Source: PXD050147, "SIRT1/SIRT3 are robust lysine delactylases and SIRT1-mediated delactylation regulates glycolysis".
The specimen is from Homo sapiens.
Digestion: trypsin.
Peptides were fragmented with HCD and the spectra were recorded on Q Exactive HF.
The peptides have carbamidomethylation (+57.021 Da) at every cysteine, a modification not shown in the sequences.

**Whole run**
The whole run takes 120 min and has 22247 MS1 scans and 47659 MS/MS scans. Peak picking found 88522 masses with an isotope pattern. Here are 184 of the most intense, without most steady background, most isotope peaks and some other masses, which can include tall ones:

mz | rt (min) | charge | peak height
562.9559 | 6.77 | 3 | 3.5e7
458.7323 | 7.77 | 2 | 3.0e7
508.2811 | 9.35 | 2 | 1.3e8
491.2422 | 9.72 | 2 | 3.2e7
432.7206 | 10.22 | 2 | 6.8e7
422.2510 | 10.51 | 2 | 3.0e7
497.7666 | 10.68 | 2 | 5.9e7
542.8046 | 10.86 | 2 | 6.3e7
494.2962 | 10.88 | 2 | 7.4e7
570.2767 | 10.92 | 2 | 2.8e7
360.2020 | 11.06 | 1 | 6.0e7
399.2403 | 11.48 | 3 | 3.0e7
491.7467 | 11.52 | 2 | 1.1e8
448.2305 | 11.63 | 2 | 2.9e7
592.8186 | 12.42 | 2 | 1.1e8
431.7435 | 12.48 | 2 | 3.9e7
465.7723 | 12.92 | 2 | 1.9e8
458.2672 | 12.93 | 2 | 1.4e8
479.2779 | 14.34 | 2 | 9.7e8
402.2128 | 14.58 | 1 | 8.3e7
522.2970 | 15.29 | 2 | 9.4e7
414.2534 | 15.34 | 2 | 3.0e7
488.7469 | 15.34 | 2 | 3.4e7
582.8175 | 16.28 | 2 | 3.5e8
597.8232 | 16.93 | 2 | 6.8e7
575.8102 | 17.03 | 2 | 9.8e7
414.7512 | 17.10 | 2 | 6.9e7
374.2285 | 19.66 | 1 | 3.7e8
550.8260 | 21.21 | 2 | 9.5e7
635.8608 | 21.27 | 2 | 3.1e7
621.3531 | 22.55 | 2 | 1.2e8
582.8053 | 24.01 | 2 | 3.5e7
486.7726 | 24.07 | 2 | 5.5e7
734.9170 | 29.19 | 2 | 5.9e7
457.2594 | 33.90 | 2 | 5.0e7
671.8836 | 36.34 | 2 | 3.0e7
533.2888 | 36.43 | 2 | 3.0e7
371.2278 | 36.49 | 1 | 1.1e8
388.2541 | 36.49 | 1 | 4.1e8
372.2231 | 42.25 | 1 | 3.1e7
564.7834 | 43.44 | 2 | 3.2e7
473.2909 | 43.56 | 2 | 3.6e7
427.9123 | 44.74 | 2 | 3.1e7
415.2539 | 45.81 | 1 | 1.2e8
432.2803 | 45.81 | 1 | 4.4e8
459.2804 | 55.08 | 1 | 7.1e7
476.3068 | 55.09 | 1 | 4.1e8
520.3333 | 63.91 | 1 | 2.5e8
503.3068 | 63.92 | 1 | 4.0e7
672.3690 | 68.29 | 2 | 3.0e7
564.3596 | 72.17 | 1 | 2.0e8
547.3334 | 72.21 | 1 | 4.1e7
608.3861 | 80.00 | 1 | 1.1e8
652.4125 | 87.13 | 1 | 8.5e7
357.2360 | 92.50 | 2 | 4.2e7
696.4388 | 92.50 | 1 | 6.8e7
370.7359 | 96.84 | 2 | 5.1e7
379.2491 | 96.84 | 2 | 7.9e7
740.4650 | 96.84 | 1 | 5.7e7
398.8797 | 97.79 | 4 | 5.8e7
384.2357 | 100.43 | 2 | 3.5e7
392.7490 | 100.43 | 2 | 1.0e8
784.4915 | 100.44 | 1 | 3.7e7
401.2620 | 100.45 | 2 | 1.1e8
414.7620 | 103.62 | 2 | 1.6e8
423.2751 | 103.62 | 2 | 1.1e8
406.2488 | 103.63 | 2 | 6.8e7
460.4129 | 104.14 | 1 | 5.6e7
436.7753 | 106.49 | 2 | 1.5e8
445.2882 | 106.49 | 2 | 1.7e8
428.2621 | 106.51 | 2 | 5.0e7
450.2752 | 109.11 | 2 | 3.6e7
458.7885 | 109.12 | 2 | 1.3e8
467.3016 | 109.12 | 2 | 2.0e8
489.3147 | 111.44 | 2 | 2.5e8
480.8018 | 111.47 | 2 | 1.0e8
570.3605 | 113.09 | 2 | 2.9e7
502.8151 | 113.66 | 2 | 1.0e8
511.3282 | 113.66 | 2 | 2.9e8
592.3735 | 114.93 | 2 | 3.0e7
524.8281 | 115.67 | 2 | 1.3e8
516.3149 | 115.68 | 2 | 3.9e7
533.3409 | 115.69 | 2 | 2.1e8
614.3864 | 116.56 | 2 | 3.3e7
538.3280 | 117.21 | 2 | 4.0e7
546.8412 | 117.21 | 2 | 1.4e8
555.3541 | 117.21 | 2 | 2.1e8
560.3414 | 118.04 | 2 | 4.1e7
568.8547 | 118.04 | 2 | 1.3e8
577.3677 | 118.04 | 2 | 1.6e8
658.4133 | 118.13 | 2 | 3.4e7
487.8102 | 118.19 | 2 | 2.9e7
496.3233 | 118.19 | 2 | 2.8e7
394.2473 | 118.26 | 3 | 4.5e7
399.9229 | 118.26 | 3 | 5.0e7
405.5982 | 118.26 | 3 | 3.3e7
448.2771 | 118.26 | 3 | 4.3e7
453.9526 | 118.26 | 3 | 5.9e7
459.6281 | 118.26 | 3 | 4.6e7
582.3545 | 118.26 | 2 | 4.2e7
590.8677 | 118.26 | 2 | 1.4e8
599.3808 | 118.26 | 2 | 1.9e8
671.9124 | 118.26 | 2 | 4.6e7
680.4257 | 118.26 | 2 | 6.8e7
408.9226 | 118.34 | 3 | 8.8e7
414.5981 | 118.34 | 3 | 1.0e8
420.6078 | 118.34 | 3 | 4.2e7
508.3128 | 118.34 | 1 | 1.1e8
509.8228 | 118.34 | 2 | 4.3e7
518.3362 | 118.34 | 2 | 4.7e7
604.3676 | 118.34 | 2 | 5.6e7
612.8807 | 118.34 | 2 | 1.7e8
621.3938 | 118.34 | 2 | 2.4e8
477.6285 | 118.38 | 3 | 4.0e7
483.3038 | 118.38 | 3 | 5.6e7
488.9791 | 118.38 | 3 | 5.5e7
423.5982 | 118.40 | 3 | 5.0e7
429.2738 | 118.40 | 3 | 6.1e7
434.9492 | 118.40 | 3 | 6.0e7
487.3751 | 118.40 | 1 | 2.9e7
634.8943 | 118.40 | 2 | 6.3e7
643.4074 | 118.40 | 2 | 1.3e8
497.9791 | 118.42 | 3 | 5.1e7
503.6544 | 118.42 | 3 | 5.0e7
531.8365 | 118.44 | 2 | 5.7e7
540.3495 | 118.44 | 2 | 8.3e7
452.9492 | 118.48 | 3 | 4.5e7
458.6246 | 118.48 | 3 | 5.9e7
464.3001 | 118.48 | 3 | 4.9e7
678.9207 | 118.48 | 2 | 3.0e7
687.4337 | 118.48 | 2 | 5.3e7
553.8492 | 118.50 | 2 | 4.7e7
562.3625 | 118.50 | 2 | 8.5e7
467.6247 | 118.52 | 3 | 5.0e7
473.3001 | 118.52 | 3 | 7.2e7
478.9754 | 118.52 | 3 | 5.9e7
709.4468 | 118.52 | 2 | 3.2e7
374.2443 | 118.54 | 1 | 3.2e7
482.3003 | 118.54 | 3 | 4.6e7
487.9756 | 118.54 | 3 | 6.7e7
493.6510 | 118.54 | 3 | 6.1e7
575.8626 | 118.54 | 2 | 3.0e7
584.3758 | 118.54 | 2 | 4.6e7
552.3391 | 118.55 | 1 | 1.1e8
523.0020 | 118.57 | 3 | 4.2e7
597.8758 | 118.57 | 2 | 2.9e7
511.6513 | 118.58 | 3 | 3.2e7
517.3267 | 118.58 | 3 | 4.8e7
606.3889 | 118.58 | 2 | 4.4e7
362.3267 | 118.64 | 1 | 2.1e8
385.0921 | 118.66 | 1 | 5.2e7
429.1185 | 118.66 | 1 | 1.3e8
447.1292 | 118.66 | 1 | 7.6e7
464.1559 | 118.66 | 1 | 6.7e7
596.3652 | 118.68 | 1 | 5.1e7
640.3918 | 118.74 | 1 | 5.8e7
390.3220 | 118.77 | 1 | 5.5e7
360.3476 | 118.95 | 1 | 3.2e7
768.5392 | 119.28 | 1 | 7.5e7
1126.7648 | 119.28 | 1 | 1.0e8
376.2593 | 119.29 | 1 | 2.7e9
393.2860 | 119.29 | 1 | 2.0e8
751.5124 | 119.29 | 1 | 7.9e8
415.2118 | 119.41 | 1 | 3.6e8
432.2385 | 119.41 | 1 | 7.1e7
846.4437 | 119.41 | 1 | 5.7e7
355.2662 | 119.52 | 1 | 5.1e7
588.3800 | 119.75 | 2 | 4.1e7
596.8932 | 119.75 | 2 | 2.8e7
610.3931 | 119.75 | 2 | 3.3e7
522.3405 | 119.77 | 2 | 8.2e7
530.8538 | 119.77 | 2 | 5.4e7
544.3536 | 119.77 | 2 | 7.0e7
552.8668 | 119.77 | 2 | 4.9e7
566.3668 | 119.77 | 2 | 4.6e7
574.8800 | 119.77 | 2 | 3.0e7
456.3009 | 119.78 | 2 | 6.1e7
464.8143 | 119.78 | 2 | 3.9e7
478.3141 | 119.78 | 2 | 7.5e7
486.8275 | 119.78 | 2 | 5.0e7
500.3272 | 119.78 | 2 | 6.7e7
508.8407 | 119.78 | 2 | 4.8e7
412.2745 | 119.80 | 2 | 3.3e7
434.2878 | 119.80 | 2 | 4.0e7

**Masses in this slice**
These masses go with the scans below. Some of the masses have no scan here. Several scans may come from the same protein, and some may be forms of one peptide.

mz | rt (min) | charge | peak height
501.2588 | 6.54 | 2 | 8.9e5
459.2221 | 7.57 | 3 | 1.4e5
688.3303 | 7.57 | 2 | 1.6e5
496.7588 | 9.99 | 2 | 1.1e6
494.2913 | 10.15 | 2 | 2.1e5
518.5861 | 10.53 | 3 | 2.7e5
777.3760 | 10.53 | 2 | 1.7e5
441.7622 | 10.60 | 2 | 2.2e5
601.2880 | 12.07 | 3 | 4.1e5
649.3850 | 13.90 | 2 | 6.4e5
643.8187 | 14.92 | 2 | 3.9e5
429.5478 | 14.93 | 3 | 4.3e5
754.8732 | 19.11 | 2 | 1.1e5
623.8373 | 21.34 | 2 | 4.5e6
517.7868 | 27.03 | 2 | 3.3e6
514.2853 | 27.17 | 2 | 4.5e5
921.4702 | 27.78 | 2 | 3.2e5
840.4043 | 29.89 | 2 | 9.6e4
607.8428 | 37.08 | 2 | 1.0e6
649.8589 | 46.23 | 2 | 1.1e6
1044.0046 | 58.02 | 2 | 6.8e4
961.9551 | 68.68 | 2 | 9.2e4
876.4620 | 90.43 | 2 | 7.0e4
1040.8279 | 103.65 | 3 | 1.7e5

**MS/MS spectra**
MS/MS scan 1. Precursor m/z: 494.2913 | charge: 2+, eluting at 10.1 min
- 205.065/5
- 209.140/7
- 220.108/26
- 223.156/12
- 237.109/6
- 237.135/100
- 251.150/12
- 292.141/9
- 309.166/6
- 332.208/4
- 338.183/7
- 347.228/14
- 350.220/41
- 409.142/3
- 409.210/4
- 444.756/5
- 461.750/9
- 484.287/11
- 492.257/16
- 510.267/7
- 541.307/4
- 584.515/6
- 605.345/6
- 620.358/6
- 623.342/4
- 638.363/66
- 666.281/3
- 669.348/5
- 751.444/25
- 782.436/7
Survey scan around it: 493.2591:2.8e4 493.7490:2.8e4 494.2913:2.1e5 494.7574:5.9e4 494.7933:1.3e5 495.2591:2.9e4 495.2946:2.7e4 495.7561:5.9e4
Match: VHLPGHK(lac)K (90%)
Protein: YLP motif-containing protein 1 (YLPM1, P49750)
Fragment matches: a2+ at 209.14 | internal HL-CO at 223.16 | b2+ at 237.14 | internal HL at 251.15 | internal PGH at 292.14 | b3-H2O+ at 332.21 | internal HK(lac) at 338.18 | y2+ at 347.23 | b3+ at 350.22 | y7++ at 444.76 | y3+ at 484.29 | internal PGHK(lac) at 492.26 | y4+ at 541.31 | b6-H2O+ at 623.34 | y5+ at 638.36 | y6+ at 751.44

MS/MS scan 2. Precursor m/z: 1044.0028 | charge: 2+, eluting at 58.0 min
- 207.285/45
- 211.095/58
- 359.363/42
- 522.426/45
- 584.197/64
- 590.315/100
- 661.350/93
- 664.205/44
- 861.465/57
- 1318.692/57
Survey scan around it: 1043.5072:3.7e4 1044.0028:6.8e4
Match: QSSSTNYTNELK(lac)ASGGEIK picked at isotope +1 (40%)
Protein: LIM domain and actin-binding protein 1 (LIMA1, Q9UHB6), if the peptide is right
Fragment matches: y6+ at 590.32 | y7+ at 661.35 | y8+ at 861.47 | y12+ at 1318.69

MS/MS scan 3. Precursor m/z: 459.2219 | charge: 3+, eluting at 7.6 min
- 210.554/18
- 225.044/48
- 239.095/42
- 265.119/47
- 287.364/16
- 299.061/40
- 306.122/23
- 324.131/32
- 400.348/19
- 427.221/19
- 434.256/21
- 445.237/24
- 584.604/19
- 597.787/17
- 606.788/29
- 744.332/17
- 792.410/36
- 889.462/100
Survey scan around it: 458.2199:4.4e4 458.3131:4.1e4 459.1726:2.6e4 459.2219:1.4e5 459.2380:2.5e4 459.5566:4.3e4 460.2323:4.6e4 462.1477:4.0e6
Match: YEGHPAEGTK(lac)SK (30%); else YEGHPAEGTKSK(lac) (5%)
Protein: YLP motif-containing protein 1 (YLPM1, P49750), if the peptide is right
Fragment matches (best match): a2+ at 265.12 | internal EGH-H2O at 306.12 | internal EGH at 324.13 | y3+ at 434.26 | y8++ at 445.24 | y11-H2O++ at 597.79 | y11++ at 606.79 | y7+ at 792.41 | y8+ at 889.46

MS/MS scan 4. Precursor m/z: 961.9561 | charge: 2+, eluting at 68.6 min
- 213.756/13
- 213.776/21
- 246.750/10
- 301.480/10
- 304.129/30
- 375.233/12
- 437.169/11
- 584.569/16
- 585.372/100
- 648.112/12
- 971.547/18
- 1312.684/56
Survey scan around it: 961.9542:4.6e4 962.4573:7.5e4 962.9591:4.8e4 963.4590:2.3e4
Match: SSFSSDPDESEGIPLK(lac)R (40%)
Protein: Isoform Short of Proliferation marker protein Ki-67 (MKI67, P46013-2), if the peptide is right
Fragment matches: b3-H2O+ at 304.13 | y2+ at 375.23 | internal FSSD at 437.17 | y4+ at 585.37 | y8+ at 971.55 | y11+ at 1312.68

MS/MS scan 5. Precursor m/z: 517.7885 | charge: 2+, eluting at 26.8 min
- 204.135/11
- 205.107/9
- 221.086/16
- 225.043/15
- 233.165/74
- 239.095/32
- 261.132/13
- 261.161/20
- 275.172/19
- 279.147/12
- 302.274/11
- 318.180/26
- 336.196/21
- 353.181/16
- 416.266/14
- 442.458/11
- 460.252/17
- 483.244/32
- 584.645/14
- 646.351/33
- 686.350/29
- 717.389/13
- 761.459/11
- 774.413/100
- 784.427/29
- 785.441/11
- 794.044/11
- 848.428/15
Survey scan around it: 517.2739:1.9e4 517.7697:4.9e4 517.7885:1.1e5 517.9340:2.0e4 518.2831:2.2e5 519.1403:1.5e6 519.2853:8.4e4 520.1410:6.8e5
Match: LFGAGGGK(lac)AGK (75%)
Protein: Charged multivesicular body protein 4b (CHMP4B, Q9H444), if the peptide is right
Fragment matches: y2+ at 204.14 | a2+ at 233.17 | b2+ at 261.16 | y3+ at 275.17 | b3+ at 318.18 | y7+ at 646.35 | y8+ at 717.39 | y9+ at 774.41

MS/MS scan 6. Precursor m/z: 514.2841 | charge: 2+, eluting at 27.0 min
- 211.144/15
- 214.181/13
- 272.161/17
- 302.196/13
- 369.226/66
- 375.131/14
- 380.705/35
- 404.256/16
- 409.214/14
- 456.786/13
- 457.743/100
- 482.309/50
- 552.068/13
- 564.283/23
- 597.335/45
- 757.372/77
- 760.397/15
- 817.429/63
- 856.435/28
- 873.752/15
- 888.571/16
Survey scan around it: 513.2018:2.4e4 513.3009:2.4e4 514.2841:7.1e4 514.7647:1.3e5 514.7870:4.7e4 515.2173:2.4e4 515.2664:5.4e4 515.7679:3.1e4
Match: IPGPVCK(lac)GK (65%); else IPGPVCKGK(lac) (5%)
Protein: Ribosome biogenesis protein BRX1 homolog (BRIX1, Q8TDN6), if the peptide is right
Fragment matches (best match): b2+ at 211.14 | y6++ at 380.71 | y3+ at 404.26 | y7++ at 409.21 | y8++ at 457.74 | y4+ at 564.28 | y6+ at 760.40 | y7+ at 817.43

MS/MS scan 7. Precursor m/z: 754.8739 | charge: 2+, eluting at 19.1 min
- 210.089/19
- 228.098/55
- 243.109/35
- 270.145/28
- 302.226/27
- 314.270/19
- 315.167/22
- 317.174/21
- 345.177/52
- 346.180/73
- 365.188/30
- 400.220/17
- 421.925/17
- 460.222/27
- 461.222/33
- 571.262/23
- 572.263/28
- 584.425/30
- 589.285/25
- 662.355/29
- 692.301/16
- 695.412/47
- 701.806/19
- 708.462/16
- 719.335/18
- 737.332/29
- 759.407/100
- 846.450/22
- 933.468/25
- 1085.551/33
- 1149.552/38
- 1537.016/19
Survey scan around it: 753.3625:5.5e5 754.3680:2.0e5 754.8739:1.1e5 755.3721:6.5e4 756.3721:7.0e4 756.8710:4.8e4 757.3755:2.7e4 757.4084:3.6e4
Match: ASSLSESSPPK(lac)AM(ox)K picked at isotope +1 (35%)
Protein: LIM domain and actin-binding protein 1 (LIMA1, Q9UHB6), if the peptide is right
Fragment matches: b3-H2O+ at 228.10 | y3+ at 365.19 | y5+ at 662.36 | y6-CH4SO+ at 695.41 | y6+ at 759.41 | y7+ at 846.45 | y8+ at 933.47 | y10-CH4SO+ at 1085.55 | y10+ at 1149.55

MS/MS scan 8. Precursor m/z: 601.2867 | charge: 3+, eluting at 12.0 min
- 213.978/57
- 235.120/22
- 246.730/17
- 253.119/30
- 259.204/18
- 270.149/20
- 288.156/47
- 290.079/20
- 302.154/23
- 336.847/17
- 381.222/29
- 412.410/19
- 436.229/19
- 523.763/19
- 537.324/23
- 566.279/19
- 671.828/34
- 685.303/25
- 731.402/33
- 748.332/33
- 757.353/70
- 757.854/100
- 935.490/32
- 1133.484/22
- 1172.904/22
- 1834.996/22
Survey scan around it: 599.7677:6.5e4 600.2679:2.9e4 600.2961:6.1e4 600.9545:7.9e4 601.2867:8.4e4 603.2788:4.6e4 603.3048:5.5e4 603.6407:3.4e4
Match: SK(lac)GNYDEGFGHRPHK picked at isotope +1 (40%)
Protein: LIM domain and actin-binding protein 1 (LIMA1, Q9UHB6), if the peptide is right
Fragment matches: internal PH at 235.12 | b2-H2O+ at 270.15 | b2+ at 288.16 | y3+ at 381.22 | y9-H2O++ at 523.76 | y4+ at 537.32 | y11++ at 671.83 | y6+ at 731.40 | y13-H2O++ at 748.33 | y13++ at 757.35 | y13++ isotope at 757.85 | y8+ at 935.49

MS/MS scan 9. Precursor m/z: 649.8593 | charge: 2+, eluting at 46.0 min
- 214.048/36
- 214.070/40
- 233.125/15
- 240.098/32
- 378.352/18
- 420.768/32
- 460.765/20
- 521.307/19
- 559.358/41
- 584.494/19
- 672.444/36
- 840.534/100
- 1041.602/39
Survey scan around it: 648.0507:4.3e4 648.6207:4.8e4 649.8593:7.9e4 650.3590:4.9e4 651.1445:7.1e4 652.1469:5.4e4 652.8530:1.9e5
Match: EQSNPALAIK(lac)R (30%)
Protein: Cyclin-dependent kinase 7 (CDK7, P50613), if the peptide is right
Fragment matches: b2-H2O+ at 240.10 | y7++ at 420.77 | y9++ at 521.31 | y4+ at 559.36 | y5+ at 672.44 | y7+ at 840.53 | y9+ at 1041.60

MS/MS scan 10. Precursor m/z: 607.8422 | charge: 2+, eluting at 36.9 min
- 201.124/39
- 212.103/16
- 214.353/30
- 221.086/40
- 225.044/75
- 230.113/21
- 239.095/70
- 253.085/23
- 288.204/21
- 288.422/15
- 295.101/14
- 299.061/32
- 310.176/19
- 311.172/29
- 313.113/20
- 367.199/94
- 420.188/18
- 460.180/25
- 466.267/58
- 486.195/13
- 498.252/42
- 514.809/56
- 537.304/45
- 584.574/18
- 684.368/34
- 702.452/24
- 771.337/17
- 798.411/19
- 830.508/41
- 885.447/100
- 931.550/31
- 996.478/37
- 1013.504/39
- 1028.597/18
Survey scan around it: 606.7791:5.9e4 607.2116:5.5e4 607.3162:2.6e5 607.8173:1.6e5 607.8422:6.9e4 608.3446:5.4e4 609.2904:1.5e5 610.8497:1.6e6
Match: GEPTQTK(lac)ILR (70%)
Protein: LIM domain and actin-binding protein 1 (LIMA1, Q9UHB6), if the peptide is right
Fragment matches: y2+ at 288.20 | y8++ at 514.81 | y5+ at 702.45 | y6+ at 830.51 | y7+ at 931.55 | y8+ at 1028.60

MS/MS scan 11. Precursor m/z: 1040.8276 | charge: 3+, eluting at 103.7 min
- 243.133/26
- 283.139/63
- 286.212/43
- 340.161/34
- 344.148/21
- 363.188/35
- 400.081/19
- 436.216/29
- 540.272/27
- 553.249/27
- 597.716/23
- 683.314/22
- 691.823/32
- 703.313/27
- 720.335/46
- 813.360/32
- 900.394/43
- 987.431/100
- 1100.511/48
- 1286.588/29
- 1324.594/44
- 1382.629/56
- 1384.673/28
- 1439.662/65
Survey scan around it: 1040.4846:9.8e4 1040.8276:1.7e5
Match: K(lac)ISENSYSLDDLEIGPGQLSSSTFDSEK picked at isotope +2 (40%)
Protein: LIM domain and actin-binding protein 1 (LIMA1, Q9UHB6), if the peptide is right
Fragment matches: internal LE at 243.13 | internal PGQ at 283.14 | a2+ at 286.21 | internal GPGQ at 340.16 | internal LDD at 344.15 | y3+ at 363.19 | y13-NH3++ at 683.31 | y13++ at 691.82 | y14++ at 720.34 | y7+ at 813.36 | y8+ at 900.39 | y9+ at 987.43 | y10+ at 1100.51 | y24-NH3++ at 1286.59 | b11+ at 1324.59 | y13+ at 1382.63 | y14+ at 1439.66

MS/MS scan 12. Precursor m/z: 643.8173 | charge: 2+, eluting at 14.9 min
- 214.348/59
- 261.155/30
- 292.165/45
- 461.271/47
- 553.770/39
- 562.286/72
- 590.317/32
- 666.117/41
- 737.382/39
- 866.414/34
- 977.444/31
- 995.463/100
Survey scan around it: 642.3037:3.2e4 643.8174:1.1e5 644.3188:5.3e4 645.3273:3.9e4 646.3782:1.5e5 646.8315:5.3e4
Match: YKEEFEK(lac)NK (85%)
Protein: LIM and SH3 domain protein 1 (LASP1, Q14847)
Fragment matches: y2+ at 261.16 | b2+ at 292.17 | y3+ at 461.27 | y8-NH3++ at 553.77 | y8++ at 562.29 | y4+ at 590.32 | y5+ at 737.38 | y6+ at 866.41 | y7-H2O+ at 977.44 | y7+ at 995.46

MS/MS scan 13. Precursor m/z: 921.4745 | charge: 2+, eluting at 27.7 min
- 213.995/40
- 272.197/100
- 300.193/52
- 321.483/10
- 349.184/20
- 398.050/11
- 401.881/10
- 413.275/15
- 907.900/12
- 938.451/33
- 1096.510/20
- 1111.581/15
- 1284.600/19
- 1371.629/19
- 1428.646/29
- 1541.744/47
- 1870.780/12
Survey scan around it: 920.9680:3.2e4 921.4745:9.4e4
Match: K(lac)VLGSSTSATNSTSVSSR picked at isotope +1 (40%)
Protein: PCNA-associated factor (PCLAF, Q15004), if the peptide is right
Fragment matches: a2+ at 272.20 | b2+ at 300.19 | y3+ at 349.18 | b3+ at 413.28 | y9+ at 938.45 | y11+ at 1096.51 | y13+ at 1284.60 | y14+ at 1371.63 | y15+ at 1428.65 | y16+ at 1541.74

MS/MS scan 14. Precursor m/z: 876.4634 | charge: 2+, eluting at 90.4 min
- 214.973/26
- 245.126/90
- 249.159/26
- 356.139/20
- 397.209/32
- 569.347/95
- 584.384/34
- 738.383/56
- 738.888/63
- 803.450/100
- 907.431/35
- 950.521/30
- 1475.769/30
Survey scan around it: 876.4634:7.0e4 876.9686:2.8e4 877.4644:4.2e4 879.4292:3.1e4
Match: YLPALDEFPHPPK(lac)R (35%)
Protein: Gem-associated protein 4 (GEMIN4, P57678), if the peptide is right
Fragment matches: a2+ at 249.16 | internal PALD at 397.21 | y4+ at 569.35 | y12++ at 738.38 | y12++ isotope at 738.89 | y6+ at 803.45 | y7+ at 950.52 | y12+ at 1475.77

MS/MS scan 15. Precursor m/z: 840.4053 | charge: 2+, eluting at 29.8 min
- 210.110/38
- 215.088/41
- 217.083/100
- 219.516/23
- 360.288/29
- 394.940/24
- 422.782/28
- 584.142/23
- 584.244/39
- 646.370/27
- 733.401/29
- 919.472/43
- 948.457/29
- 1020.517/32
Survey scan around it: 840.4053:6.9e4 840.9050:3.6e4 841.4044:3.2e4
Match: SEISENTDASGK(lac)IEK (35%)
Protein: LIM domain and actin-binding protein 1 (LIMA1, Q9UHB6), if the peptide is right
Fragment matches: b2+ at 217.08 | y5+ at 646.37 | y6+ at 733.40 | y8+ at 919.47 | y9+ at 1020.52

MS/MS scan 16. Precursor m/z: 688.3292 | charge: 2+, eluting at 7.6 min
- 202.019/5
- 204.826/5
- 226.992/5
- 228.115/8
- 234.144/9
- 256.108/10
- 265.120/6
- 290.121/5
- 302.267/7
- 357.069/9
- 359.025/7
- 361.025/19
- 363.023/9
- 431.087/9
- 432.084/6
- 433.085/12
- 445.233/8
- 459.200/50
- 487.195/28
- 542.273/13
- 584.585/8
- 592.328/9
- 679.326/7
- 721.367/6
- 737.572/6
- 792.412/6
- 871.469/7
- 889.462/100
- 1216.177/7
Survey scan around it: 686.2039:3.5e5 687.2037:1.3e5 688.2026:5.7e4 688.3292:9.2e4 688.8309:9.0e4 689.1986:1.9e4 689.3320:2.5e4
Match: YEGHPAEGTK(lac)SK (65%)
Protein: YLP motif-containing protein 1 (YLPM1, P49750), if the peptide is right
Fragment matches: y2+ at 234.14 | a2+ at 265.12 | y8++ at 445.23 | a4+ at 459.20 | b4+ at 487.20 | y10++ at 542.27 | y5+ at 592.33 | precursor-H2O++ at 679.33 | y6+ at 721.37 | y7+ at 792.41 | y8+ at 889.46

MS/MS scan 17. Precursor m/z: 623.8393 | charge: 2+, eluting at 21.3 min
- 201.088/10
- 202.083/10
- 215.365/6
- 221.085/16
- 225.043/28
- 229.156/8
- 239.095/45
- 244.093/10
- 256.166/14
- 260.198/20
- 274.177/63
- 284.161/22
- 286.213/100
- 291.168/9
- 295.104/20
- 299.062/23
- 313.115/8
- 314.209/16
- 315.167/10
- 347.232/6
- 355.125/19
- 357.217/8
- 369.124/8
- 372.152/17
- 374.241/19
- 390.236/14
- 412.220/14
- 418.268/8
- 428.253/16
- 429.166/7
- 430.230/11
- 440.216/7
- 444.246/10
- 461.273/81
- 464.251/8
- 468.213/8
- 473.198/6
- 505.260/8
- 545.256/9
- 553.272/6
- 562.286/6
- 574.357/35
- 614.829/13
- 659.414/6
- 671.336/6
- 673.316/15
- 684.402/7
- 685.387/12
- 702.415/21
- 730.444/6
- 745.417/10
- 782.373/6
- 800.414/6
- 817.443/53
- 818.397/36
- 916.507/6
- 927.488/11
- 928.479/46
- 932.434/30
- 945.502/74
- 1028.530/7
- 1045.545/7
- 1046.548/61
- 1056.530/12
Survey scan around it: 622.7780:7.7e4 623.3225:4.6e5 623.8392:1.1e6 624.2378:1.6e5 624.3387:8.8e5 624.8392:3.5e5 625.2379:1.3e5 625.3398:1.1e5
Match: K(lac)TQDQISNIK (75%)
Protein: LIM and SH3 domain protein 1 (LASP1, Q14847), if the peptide is right
Fragment matches: internal SN at 202.08 | internal QD at 244.09 | y2+ at 260.20 | a2+ at 274.18 | b2-H2O+ at 284.16 | internal ISN at 315.17 | y3-NH3+ at 357.22 | internal QDQ at 372.15 | y3+ at 374.24 | b3-H2O+ at 412.22 | internal ISNI at 428.25 | b3+ at 430.23 | y4-NH3+ at 444.25 | y4+ at 461.27 | y8-H2O++ at 464.25 | internal TQDQ at 473.20 | b4+ at 545.26 | y5+ at 574.36 | precursor-H2O++ at 614.83 | b5+ at 673.32 | y6-H2O+ at 684.40 | y6-NH3+ at 685.39 | y6+ at 702.42 | y7-NH3+ at 800.41 | y7+ at 817.44 | y8-H2O+ at 927.49 | y8-NH3+ at 928.48 | y8+ at 945.50 | y9-H2O+ at 1028.53 | y9+ at 1046.55

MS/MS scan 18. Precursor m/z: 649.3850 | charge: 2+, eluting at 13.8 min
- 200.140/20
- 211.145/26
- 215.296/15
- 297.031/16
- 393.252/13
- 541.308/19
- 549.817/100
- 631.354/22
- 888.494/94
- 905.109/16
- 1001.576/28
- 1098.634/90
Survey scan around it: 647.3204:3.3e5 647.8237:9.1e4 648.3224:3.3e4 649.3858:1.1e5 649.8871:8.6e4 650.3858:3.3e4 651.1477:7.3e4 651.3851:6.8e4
Match: AKPLGTVQQK(lac)R (35%)
Protein: HEAT repeat-containing protein 1 (HEATR1, Q9H583), if the peptide is right
Fragment matches: b2+ at 200.14 | internal PL at 211.15 | b4-NH3+ at 393.25 | y9-NH3++ at 541.31 | y9++ at 549.82 | y4+ at 631.35 | y7+ at 888.49 | y8+ at 1001.58 | y9+ at 1098.63

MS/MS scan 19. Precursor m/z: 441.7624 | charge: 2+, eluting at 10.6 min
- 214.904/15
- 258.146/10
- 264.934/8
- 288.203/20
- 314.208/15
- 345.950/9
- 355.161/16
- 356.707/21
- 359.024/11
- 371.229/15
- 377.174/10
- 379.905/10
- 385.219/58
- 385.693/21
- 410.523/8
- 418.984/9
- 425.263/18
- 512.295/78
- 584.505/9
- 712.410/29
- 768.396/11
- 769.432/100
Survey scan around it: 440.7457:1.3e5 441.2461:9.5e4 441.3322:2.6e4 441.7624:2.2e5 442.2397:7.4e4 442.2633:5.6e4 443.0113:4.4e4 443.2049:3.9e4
Match: LGK(lac)SHIR (70%); else LGK(lac)SHLR (5%)
Protein: ATP-dependent RNA helicase DDX1 (DDX1, Q92499) (or a close relative), if the peptide is right
Fragment matches (best match): internal GK(lac) at 258.15 | y2+ at 288.20 | y5++ at 356.71 | b3+ at 371.23 | y6++ at 385.22 | y3+ at 425.26 | y4+ at 512.30 | y5+ at 712.41 | y6+ at 769.43

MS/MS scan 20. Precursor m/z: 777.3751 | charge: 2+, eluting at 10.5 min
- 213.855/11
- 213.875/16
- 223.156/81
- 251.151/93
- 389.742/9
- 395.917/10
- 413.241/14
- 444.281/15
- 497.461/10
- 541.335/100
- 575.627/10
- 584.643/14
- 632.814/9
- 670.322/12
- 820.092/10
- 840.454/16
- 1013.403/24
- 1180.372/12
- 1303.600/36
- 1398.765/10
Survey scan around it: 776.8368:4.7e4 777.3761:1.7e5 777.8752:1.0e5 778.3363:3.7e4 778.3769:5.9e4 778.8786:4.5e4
Match: HLSTCDGQNPPK(lac)K (40%)
Protein: NF-kappa-B-repressing factor (NKRF, O15226), if the peptide is right
Fragment matches: a2+ at 223.16 | b2+ at 251.15 | y3+ at 444.28 | y4+ at 541.34 | y7+ at 840.45 | b9+ at 1013.40 | y11+ at 1303.60

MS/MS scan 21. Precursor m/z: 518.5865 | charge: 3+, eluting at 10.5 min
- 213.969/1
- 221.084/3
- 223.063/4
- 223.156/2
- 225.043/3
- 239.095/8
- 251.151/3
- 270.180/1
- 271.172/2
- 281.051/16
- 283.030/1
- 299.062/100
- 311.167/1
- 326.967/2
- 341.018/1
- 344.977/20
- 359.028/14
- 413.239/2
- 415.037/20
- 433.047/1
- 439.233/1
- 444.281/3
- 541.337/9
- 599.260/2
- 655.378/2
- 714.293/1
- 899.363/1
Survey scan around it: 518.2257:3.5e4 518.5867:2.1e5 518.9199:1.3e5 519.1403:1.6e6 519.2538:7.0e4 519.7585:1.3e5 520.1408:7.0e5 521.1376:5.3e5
Match: HLSTCDGQNPPK(lac)K (35%)
Protein: NF-kappa-B-repressing factor (NKRF, O15226), if the peptide is right
Fragment matches: a2+ at 223.16 | b2+ at 251.15 | y4++ at 271.17 | b4+ at 439.23 | y3+ at 444.28 | y4+ at 541.34 | b5+ at 599.26 | y5+ at 655.38 | b6+ at 714.29 | b8+ at 899.36

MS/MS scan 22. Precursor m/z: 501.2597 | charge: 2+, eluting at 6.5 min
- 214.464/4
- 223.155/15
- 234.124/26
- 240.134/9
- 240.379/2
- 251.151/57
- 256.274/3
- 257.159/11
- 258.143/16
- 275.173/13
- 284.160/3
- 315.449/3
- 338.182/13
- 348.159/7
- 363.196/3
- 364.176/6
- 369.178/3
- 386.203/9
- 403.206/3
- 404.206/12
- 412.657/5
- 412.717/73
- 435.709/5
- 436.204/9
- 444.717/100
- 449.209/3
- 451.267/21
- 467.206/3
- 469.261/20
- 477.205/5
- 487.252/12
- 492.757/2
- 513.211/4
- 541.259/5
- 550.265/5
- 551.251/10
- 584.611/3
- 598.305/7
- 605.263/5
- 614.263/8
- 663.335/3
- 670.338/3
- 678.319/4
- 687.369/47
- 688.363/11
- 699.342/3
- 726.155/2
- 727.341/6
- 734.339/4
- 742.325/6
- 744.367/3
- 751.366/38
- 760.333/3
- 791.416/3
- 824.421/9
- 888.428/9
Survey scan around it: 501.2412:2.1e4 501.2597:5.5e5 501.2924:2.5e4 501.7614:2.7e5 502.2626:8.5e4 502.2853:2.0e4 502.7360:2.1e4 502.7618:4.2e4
Match: IHK(lac)M(ox)EQK (90%)
Protein: LIM domain and actin-binding protein 1 (LIMA1, Q9UHB6)
Fragment matches: a2+ at 223.16 | b2+ at 251.15 | y2-H2O+ at 257.16 | y2-NH3+ at 258.14 | y2+ at 275.17 | internal HK(lac) at 338.18 | internal K(lac)M(ox) at 348.16 | b5++ at 364.18 | y3-H2O+ at 386.20 | y6-CH4SO++ at 412.72 | y6-H2O++ at 435.71 | y6-NH3++ at 436.20 | y6++ at 444.72 | b3+ at 451.27 | precursor-CH4SO++ at 469.26 | internal K(lac)M(ox)E at 477.21 | y4-CH4SO+ at 487.25 | y4+ at 551.25 | b4+ at 598.31 | internal K(lac)M(ox)EQ at 605.26 | internal HK(lac)M(ox)E at 614.26 | y5-CH4SO+ at 687.37 | b5+ at 727.34 | y5-NH3+ at 734.34 | y5+ at 751.37 | y6+ at 888.43

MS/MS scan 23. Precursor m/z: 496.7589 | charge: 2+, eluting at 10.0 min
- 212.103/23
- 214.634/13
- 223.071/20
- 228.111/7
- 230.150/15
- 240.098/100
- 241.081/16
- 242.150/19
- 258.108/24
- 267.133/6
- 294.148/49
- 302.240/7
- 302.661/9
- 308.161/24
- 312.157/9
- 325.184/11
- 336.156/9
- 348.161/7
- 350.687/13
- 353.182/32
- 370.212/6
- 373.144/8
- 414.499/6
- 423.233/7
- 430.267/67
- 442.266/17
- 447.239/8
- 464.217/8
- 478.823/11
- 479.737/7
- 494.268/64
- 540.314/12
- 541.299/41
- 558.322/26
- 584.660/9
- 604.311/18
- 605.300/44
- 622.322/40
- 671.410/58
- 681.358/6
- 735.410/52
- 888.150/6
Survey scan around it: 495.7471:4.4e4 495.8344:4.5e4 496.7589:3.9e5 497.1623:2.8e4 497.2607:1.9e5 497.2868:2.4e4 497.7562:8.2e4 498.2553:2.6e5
Match: EQLQK(lac)M(ox)K (90%)
Protein: YLP motif-containing protein 1 (YLPM1, P49750)
Fragment matches: y2-CH4SO+ at 230.15 | b2-H2O+ at 240.10 | b2-NH3+ at 241.08 | internal QL at 242.15 | b2+ at 258.11 | y2+ at 294.15 | internal K(lac)M(ox) at 348.16 | b3-H2O+ at 353.18 | internal QLQ at 370.21 | y3-CH4SO+ at 430.27 | internal LQK(lac) at 442.27 | y3+ at 494.27 | y4-CH4SO+ at 558.32 | y4-H2O+ at 604.31 | y4-NH3+ at 605.30 | y4+ at 622.32 | y5-CH4SO+ at 671.41 | b5-H2O+ at 681.36 | y5+ at 735.41

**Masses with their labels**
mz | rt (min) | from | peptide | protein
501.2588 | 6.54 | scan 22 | IHK(lac)M(ox)EQK | LIMA1
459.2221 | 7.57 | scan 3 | YEGHPAEGTK(lac)SK (only a guess) | YLPM1, if the peptide is right
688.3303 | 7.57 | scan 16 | YEGHPAEGTK(lac)SK (uncertain) | YLPM1, if the peptide is right
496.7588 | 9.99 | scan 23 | EQLQK(lac)M(ox)K | YLPM1
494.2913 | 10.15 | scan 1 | VHLPGHK(lac)K | YLPM1
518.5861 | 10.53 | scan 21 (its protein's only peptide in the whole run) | HLSTCDGQNPPK(lac)K (only a guess) | NKRF, if the peptide is right (rests on one peptide)
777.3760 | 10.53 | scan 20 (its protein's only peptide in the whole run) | HLSTCDGQNPPK(lac)K (only a guess) | NKRF, if the peptide is right (rests on one peptide)
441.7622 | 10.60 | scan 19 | LGK(lac)SHIR (uncertain) | DDX1 (or a close relative), if the peptide is right
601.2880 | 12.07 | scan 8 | SK(lac)GNYDEGFGHRPHK picked at isotope +1 (only a guess) | LIMA1, if the peptide is right
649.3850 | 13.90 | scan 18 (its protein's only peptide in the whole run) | AKPLGTVQQK(lac)R (only a guess) | HEATR1, if the peptide is right (rests on one peptide)
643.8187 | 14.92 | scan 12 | YKEEFEK(lac)NK | LASP1
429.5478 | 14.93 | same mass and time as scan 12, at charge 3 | YKEEFEK(lac)NK | LASP1
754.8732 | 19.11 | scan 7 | ASSLSESSPPK(lac)AM(ox)K picked at isotope +1 (only a guess) | LIMA1, if the peptide is right
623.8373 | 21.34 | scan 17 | K(lac)TQDQISNIK (uncertain) | LASP1, if the peptide is right
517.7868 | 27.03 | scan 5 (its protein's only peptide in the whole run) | LFGAGGGK(lac)AGK (uncertain) | CHMP4B, if the peptide is right (rests on one peptide)
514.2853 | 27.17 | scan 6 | IPGPVCK(lac)GK (uncertain) | BRIX1, if the peptide is right
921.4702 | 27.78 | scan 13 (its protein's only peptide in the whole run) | K(lac)VLGSSTSATNSTSVSSR picked at isotope +1 (only a guess) | PCLAF, if the peptide is right (rests on one peptide)
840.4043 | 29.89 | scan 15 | SEISENTDASGK(lac)IEK (only a guess) | LIMA1, if the peptide is right
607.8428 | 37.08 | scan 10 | GEPTQTK(lac)ILR (uncertain) | LIMA1, if the peptide is right
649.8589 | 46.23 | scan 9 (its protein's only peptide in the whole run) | EQSNPALAIK(lac)R (only a guess) | CDK7, if the peptide is right (rests on one peptide)
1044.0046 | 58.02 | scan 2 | QSSSTNYTNELK(lac)ASGGEIK picked at isotope +1 (only a guess) | LIMA1, if the peptide is right
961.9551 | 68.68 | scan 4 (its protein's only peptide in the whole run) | SSFSSDPDESEGIPLK(lac)R (only a guess) | MKI67, if the peptide is right (rests on one peptide)
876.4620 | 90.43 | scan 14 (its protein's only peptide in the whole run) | YLPALDEFPHPPK(lac)R (only a guess) | GEMIN4, if the peptide is right (rests on one peptide)
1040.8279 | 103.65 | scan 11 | K(lac)ISENSYSLDDLEIGPGQLSSSTFDSEK picked at isotope +2 (only a guess) | LIMA1, if the peptide is right

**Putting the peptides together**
- Scans 1 and 23: 2 peptides of YLP motif-containing protein 1 (YLPM1, P49750). These scans cover residues 311-318 and 1471-1477 of its 2146 residues. Scans 3 and 16 may belong here too.